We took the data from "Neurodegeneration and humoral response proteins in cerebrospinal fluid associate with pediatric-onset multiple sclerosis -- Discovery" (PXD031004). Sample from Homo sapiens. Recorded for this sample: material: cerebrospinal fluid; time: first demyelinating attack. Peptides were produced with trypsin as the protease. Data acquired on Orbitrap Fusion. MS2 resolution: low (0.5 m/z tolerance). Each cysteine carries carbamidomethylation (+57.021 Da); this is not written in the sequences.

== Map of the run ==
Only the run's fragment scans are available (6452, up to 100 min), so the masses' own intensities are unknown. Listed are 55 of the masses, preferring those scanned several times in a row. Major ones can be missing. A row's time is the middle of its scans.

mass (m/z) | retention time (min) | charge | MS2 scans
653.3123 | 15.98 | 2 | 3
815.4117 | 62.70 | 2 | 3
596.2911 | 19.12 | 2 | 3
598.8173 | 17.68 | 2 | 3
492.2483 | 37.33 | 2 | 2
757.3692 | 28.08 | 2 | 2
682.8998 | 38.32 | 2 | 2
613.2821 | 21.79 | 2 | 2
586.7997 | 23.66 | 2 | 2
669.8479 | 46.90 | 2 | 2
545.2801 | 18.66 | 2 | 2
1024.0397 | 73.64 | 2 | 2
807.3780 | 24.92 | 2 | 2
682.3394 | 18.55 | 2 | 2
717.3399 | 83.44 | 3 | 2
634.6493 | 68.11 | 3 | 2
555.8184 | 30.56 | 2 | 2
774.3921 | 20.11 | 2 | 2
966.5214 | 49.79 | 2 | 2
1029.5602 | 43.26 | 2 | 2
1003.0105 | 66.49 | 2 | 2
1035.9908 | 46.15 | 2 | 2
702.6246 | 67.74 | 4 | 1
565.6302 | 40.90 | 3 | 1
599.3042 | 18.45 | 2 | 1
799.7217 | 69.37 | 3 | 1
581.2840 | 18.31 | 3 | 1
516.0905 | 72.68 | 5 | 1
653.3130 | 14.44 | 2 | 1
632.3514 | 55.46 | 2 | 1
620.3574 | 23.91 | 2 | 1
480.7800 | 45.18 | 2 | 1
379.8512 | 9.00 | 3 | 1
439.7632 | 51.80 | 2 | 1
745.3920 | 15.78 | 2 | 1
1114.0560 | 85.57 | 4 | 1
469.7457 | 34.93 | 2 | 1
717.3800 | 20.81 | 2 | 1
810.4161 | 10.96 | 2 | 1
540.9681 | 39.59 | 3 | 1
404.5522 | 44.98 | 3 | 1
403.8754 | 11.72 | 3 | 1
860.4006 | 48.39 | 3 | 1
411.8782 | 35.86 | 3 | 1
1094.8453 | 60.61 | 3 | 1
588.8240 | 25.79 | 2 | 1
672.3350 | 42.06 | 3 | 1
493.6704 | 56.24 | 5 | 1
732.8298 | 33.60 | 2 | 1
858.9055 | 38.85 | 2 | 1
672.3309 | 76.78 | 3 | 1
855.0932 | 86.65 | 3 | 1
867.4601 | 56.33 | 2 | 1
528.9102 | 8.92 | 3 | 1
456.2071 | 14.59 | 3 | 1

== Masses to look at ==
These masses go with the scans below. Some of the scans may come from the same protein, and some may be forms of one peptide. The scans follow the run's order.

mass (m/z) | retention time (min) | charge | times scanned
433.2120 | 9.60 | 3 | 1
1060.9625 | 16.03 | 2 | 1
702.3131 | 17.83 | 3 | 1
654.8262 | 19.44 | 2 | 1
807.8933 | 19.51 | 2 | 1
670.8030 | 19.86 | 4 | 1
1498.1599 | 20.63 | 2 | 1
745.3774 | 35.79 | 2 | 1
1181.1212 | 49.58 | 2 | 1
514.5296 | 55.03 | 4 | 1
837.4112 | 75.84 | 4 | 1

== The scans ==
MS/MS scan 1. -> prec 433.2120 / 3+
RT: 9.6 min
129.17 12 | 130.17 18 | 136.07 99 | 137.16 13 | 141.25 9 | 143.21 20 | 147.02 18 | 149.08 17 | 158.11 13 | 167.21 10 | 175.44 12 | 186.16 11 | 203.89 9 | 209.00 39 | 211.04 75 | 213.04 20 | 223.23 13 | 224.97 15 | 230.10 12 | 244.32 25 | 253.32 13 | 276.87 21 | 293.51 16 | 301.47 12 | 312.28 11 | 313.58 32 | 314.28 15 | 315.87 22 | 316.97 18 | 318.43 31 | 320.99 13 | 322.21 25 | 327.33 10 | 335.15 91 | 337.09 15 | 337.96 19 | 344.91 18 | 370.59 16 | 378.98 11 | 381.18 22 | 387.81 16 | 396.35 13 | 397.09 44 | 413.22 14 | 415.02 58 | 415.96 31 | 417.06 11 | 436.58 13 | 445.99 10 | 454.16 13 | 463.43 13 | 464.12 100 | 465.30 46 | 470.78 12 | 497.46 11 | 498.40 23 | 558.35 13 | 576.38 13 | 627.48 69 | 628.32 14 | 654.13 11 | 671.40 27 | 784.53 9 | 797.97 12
Best candidate: KKDEGLYECR, near certain, 99%
From: V-set and transmembrane domain-containing protein 2A (VSTM2A, Q8TAG5)
Ion assignments: 129.17 is b2++, 136.07 is immonium Y, 158.11 is y1-NH3+, 335.15 is y2+, 370.59 is y5++, 464.12 is y3+, 558.35 is b5+, 627.48 is y4+, 628.32 is y4+ isotope, 671.40 is b6+

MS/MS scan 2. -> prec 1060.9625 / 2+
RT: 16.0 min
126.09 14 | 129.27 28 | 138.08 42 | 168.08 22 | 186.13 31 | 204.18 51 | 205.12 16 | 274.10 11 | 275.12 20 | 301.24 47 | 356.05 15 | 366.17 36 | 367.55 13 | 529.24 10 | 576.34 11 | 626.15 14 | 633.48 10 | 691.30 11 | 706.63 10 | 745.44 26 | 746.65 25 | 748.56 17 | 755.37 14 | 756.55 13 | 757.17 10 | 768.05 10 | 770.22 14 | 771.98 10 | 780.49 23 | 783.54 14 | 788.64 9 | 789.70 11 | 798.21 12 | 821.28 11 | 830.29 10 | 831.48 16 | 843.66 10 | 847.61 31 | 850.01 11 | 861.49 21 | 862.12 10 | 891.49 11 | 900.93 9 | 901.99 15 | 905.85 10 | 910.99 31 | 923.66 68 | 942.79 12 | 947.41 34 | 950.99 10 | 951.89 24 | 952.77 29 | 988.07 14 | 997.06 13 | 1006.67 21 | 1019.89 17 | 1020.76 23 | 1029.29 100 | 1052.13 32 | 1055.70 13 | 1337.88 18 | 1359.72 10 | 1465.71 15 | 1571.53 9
Best candidate: M(+15.99)AHGYGEESEEERGLEPGK, near certain, 99%
From: Secretogranin-1 (CHGB, P05060)
Ion assignments: 186.13 is y2-H2O+, 204.18 is y2+, 301.24 is y3+, 356.05 is b3+, 576.34 is b5+, 633.48 is b6+, 891.49 is b8+, 910.99 is b16++, 951.89 is y17++, 1052.13 is precursor-H2O++, 1359.72 is y12+

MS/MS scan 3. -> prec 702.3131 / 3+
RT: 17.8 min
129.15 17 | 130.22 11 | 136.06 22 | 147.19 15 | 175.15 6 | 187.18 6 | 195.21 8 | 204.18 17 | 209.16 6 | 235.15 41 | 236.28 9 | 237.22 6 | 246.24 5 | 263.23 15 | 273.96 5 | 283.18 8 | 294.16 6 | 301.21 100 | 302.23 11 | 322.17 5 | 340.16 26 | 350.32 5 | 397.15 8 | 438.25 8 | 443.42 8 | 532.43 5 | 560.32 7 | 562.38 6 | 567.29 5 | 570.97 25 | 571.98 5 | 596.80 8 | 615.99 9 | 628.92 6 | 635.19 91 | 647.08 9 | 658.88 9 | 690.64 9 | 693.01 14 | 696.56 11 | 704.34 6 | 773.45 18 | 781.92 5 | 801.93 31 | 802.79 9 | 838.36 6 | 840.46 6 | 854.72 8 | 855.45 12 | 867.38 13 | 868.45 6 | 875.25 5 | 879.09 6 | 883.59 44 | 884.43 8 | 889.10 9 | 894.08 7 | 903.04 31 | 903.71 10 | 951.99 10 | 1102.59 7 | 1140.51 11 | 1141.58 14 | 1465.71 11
Compared with scan 2, this peptide measures about 15.99 Da lighter. Recurring here: that scan's y2+ and y3+. Shifted by that mass, divided by the ion's charge: scan 2's b3+ to 340.16, b5+ to 560.32, b8+ to 875.25, b16++ to 903.04.
Best candidate: MAHGYGEESEEERGLEPGK, near certain, 99%
From: Secretogranin-1 (CHGB, P05060)
Ion assignments: 129.15 is y1-H2O+, 136.06 is immonium Y, 147.19 is y1+, 175.15 is a2+, 187.18 is y2-NH3+, 204.18 is y2+, 283.18 is y3-H2O+, 301.21 is y3+, 322.17 is b3-H2O+, 340.16 is b3+, 397.15 is b4+, 438.25 is b8++, 443.42 is y8++, 560.32 is b5+, 615.99 is y11++, 635.19 is y17+++, 658.88 is y18+++, 696.56 is precursor-H2O+++, 781.92 is b14++, 838.36 is b15++, 867.38 is y8-H2O+, 875.25 is b8+, 883.59 is y16++, 894.08 is b16-H2O++, 903.04 is b16++

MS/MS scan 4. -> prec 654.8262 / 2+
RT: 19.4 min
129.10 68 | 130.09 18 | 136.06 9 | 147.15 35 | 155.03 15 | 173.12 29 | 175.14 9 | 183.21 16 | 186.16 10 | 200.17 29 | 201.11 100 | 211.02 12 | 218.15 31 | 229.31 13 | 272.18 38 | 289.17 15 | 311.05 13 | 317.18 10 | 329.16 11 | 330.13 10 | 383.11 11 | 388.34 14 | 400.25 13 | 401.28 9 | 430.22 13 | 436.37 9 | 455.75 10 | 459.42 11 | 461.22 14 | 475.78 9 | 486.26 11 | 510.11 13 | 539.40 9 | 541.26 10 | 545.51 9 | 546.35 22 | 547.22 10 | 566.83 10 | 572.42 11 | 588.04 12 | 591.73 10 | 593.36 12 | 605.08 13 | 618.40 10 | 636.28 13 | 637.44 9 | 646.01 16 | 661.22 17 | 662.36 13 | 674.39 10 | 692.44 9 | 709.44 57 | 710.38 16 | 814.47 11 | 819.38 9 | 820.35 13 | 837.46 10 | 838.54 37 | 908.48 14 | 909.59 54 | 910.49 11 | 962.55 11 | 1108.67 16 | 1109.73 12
Best candidate: QFRYQDAAGPR, likely, 80%
From: SCAN domain-containing protein 1 (SCAND1, P57086), if the peptide is right
Ion assignments: 136.06 is immonium Y, 175.14 is y1+, 272.18 is y2+, 329.16 is y3+, 400.25 is y4+, 646.01 is precursor-H2O++, 838.54 is b6+, 909.59 is b7+, 910.49 is b7+ isotope, 962.55 is b8-H2O+

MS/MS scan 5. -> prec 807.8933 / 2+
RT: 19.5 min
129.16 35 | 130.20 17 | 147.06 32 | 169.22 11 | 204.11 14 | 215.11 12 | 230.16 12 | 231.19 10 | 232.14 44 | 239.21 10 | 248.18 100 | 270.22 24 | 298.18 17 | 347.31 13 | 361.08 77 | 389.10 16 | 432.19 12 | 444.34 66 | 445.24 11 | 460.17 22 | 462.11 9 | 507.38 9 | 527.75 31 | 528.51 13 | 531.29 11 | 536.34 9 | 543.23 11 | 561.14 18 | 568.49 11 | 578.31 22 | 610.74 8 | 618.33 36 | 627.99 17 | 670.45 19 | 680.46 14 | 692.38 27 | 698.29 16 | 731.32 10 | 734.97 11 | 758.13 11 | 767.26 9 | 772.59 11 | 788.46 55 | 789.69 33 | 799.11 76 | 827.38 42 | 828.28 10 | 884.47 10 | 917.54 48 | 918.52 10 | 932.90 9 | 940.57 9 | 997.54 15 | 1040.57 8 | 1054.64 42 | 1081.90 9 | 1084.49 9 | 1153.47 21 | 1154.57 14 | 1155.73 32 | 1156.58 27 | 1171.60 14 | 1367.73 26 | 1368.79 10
Best candidate: M(+15.99)VGNVTGAQAYASTTK, likely, 80%
From: Putative dispanin subfamily A member 2d (C9JQL5), if the peptide is right
Ion assignments: 129.16 is y1-H2O+, 147.06 is y1+, 230.16 is y2-H2O+ or b2-NH3+, 248.18 is y2+, 507.38 is y5+, 618.33 is b6+, 670.45 is y6+, 799.11 is precursor-H2O++, 940.57 is y9+, 997.54 is y10+, 1367.73 is b14+

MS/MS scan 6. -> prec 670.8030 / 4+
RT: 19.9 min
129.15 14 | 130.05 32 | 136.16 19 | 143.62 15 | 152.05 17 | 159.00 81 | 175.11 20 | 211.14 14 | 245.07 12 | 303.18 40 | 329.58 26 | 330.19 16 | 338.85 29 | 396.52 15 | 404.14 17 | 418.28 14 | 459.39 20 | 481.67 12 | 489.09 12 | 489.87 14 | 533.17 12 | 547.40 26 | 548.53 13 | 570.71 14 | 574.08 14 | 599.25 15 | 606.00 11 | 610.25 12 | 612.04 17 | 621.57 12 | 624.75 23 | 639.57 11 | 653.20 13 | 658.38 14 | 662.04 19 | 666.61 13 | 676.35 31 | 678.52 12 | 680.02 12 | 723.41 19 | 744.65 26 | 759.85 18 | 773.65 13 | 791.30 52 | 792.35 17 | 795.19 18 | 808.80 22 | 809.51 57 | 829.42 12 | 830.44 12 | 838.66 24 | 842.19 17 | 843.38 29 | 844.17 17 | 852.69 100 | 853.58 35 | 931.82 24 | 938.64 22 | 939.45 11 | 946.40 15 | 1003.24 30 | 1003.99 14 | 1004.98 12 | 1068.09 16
Best candidate: GSEEYRAPRPQSEESWDEEDKR, near certain, 99%
From: Secretogranin-1 (CHGB, P05060)
Ion assignments: 136.16 is immonium Y, 159.00 is immonium W, 175.11 is y1+, 303.18 is y2+, 338.85 is y5++, 418.28 is y3+, 547.40 is y4+, 666.61 is precursor-H2O++++, 676.35 is y5+, 680.02 is b12++, 744.65 is b13++, 791.30 is y6+, 792.35 is y6+ isotope, 808.80 is b14++ or y13-H2O++, 843.38 is b15-H2O++, 852.69 is b15++, 1003.24 is b17++

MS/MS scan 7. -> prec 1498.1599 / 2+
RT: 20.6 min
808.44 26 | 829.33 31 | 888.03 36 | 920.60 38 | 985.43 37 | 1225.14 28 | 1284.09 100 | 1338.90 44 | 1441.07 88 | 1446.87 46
Best candidate: DPADASEAHESSSRGEAGAPGEEDIQGPTK, toss-up, 60%
From: Secretogranin-1 (CHGB, P05060), if the peptide is right
Ion assignments: 1441.07 is y29++

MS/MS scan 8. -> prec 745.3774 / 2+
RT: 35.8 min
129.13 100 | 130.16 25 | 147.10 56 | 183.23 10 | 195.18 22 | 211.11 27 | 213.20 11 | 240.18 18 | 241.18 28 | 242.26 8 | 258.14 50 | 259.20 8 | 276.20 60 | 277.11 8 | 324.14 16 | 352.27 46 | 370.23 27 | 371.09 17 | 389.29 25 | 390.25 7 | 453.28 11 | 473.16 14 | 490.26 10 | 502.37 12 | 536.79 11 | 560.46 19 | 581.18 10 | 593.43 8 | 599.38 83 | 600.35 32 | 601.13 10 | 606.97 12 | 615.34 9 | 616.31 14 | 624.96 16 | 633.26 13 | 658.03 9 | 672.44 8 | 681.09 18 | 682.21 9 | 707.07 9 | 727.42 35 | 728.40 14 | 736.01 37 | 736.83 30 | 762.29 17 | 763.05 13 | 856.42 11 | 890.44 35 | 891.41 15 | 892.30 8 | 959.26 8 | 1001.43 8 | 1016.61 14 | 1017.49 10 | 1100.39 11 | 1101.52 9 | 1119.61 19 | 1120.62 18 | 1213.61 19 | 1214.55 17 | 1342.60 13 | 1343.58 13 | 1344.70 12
Best candidate: EQLN(+0.98)ELELLMEK, likely, 70%; else EQ(+0.98)LNELELLMEK, long shot, 25%
The doubt is over which residue is modified.
From: DNA replication ATP-dependent helicase/nuclease DNA2 (DNA2, P51530)
Ion assignments for the first candidate: 129.13 is y1-H2O+, 147.10 is y1+, 240.18 is b2-H2O+, 241.18 is b2-NH3+, 258.14 is b2+, 276.20 is y2+, 560.46 is y9++, 615.34 is b5+ or y5-H2O+, 616.31 is y5-NH3+, 633.26 is y5+, 681.09 is y11++, 736.01 is precursor-H2O++, 762.29 is y6+, 1119.61 is y9+, 1343.58 is b11+, 1344.70 is b11+ isotope

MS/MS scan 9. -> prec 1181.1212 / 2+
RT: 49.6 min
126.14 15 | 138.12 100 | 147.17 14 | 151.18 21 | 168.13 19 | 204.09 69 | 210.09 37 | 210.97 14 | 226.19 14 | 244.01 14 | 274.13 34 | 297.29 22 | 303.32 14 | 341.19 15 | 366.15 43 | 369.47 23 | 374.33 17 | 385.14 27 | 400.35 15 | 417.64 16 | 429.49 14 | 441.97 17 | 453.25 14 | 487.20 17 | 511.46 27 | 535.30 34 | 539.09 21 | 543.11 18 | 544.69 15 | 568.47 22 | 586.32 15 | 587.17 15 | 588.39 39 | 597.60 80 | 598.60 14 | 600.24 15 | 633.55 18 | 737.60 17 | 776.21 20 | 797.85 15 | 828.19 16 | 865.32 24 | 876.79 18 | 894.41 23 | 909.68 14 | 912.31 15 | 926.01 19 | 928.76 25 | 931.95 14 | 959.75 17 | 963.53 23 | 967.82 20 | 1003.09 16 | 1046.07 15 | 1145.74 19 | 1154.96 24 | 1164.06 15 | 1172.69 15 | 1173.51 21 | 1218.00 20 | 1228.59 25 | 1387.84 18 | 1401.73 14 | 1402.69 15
Best candidate: ASQSISSWLAWYQQKPGKAPK, near certain, 99%
From: Immunoglobulin kappa variable 1-5 (IGKV1-5, P01602)
Ion assignments: 147.17 is y1+, 226.19 is y2-H2O+, 244.01 is y2+, 297.29 is y3-H2O+, 374.33 is b4+, 487.20 is b5+, 597.60 is y6+, 598.60 is y6+ isotope, 894.41 is y15++, 963.53 is y9-H2O+, 1145.74 is y20++, 1401.73 is y12+, 1402.69 is y12+ isotope

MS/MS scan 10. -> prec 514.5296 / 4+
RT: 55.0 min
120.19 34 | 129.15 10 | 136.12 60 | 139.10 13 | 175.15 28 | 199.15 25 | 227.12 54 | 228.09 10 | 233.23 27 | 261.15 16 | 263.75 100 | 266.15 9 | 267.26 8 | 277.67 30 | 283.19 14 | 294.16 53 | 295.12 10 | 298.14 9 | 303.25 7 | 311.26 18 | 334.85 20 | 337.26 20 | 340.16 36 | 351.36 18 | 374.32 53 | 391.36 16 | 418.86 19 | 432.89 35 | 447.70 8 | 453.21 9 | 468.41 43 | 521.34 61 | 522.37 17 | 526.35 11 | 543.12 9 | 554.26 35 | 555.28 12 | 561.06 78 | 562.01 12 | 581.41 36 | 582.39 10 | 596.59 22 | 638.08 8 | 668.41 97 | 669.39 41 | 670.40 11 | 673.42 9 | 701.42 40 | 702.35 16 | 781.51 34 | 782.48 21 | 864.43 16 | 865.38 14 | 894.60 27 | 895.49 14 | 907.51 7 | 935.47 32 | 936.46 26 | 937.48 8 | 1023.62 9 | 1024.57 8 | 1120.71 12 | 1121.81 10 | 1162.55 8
Best candidate: RHPYFYAPELLFFAKR, near certain, 99%
From: Albumin (ALB, P02768)
Ion assignments: 120.19 is immonium F, 129.15 is a1+, 136.12 is immonium Y, 175.15 is y1+, 261.15 is y4++, 266.15 is a2+, 277.67 is b4++, 294.16 is b2+, 303.25 is y2+, 334.85 is y5++, 351.36 is b5++, 374.32 is y3+, 391.36 is y6++ or b3+, 432.89 is b6++, 447.70 is y7++, 468.41 is b7++, 521.34 is y4+, 522.37 is y4+ isotope, 526.35 is a4+, 554.26 is b4+, 555.28 is b4+ isotope, 561.06 is y9++, 581.41 is b9++, 596.59 is y10++, 638.08 is b10++, 668.41 is y5+, 669.39 is y5+ isotope, 673.42 is a5+, 701.42 is b5+, 702.35 is b5+ isotope, 781.51 is y6+, 782.48 is y6+ isotope, 864.43 is b6+, 894.60 is y7+, 895.49 is y7+ isotope, 907.51 is a7+, 935.47 is b7+, 1023.62 is y8+, 1120.71 is y9+, 1121.81 is y9+ isotope

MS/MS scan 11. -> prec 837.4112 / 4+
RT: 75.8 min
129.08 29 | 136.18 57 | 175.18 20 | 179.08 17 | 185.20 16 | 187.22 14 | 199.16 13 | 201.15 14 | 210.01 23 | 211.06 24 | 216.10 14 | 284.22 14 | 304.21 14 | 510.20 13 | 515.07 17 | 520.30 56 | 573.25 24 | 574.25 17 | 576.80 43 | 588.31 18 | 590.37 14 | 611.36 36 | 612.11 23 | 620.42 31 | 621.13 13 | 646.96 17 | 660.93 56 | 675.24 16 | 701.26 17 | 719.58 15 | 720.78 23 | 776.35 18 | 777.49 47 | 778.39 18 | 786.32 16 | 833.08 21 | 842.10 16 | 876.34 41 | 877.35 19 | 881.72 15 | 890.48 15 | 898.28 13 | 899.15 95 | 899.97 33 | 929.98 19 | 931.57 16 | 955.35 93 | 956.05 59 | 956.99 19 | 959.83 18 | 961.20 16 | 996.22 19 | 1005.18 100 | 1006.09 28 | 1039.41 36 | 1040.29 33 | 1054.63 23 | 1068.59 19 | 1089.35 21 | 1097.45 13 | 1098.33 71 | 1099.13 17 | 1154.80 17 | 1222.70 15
Best candidate: RM(+15.99)PCAEDYLSVVLNQ(+0.98)LCVLHEKTPVSDR, likely, 80%; else RM(+15.99)PCAEDYLSVVLN(+0.98)QLCVLHEKTPVSDR, long shot, 15%
The doubt is over which residue is modified.
From: Albumin (ALB, P02768)
Ion assignments for the first candidate: 129.08 is a1+, 136.18 is immonium Y, 175.18 is y1+, 201.15 is b3++, 304.21 is b2+, 520.30 is b8++, 573.25 is y5+, 576.80 is b9++, 620.42 is b10++, 719.58 is b12++, 777.49 is y13++, 842.10 is y14++, 876.34 is b7+, 877.35 is b7+ isotope, 899.15 is y15++, 931.57 is y8+, 955.35 is y16++, 996.22 is y17-H2O++, 1005.18 is y17++, 1039.41 is b8+, 1054.63 is y18++, 1068.59 is y9+, 1098.33 is y19++, 1154.80 is y20++

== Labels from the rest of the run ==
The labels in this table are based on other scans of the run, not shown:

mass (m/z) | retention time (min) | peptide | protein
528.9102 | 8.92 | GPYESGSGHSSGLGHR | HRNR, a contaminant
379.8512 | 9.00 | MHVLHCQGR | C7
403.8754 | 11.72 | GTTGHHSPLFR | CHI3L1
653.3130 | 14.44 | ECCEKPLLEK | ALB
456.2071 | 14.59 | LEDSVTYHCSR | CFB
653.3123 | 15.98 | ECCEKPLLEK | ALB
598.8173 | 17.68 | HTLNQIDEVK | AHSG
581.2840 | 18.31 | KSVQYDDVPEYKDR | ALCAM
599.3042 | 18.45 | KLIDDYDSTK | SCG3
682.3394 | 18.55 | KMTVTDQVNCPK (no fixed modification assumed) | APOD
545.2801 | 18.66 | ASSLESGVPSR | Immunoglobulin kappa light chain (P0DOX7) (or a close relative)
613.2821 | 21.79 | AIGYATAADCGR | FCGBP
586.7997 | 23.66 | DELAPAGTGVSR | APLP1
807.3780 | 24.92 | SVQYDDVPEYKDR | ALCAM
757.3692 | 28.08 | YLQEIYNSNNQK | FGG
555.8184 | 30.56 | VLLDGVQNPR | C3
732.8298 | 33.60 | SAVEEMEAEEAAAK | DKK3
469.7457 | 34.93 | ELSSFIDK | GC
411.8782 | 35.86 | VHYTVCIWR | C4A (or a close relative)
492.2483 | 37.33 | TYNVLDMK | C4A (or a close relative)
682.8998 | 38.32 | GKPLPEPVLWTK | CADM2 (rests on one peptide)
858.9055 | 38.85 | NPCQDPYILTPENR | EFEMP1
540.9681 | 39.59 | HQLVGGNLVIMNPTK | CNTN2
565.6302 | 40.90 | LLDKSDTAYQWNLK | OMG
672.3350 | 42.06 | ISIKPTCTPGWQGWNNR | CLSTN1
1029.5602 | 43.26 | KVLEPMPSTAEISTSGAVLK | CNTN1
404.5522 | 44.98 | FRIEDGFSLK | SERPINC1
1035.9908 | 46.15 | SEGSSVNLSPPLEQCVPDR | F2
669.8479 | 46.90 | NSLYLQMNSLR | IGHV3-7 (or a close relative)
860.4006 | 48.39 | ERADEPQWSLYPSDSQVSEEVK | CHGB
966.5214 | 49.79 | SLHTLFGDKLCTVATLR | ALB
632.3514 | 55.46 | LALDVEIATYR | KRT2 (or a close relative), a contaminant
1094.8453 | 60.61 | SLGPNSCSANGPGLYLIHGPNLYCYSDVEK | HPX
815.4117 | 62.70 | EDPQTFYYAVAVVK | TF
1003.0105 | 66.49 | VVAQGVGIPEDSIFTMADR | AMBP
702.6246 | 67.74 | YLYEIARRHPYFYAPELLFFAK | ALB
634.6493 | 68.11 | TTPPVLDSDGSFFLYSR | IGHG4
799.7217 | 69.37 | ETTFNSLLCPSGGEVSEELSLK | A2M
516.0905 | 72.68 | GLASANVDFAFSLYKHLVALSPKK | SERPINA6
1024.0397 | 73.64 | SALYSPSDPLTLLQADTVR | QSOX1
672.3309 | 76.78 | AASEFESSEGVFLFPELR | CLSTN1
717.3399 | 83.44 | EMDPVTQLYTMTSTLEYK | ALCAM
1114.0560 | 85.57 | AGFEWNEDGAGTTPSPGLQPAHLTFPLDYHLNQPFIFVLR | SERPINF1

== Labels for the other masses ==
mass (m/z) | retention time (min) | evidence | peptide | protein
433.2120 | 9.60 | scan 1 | KKDEGLYECR | VSTM2A
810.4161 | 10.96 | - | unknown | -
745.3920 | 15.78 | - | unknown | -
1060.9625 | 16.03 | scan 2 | M(+15.99)AHGYGEESEEERGLEPGK | CHGB
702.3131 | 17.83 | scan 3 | MAHGYGEESEEERGLEPGK | CHGB
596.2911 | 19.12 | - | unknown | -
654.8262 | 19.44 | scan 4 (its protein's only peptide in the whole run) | QFRYQDAAGPR (uncertain) | SCAND1, if the peptide is right (rests on one peptide)
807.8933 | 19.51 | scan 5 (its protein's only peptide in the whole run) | M(+15.99)VGNVTGAQAYASTTK (uncertain) | Putative dispanin subfamily A member 2d (C9JQL5), if the peptide is right (rests on one peptide)
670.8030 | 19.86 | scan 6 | GSEEYRAPRPQSEESWDEEDKR | CHGB
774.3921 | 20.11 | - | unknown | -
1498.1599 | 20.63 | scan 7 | DPADASEAHESSSRGEAGAPGEEDIQGPTK (uncertain) | CHGB, if the peptide is right
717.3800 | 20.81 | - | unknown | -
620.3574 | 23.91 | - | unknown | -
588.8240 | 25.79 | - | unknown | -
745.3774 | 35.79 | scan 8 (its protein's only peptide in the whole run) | EQLN(+0.98)ELELLMEK (site uncertain) | DNA2 (rests on one peptide)
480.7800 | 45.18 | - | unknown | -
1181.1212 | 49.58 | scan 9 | ASQSISSWLAWYQQKPGKAPK | IGKV1-5
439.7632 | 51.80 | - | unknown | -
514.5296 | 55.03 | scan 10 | RHPYFYAPELLFFAKR | ALB
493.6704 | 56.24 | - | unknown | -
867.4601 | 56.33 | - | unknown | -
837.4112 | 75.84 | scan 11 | RM(+15.99)PCAEDYLSVVLNQ(+0.98)LCVLHEKTPVSDR (site uncertain) | ALB
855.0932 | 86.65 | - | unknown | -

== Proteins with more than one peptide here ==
- Scans 2, 3 and 6: 2 peptides of Secretogranin-1 (CHGB, P05060). These scans cover residues 366-387 and 397-415 of its 677 residues. Scan 7 may belong here too.
- Scans 10 and 11: 2 peptides of Albumin (ALB, P02768). These scans cover residues 169-184 and 469-496 of its 609 residues.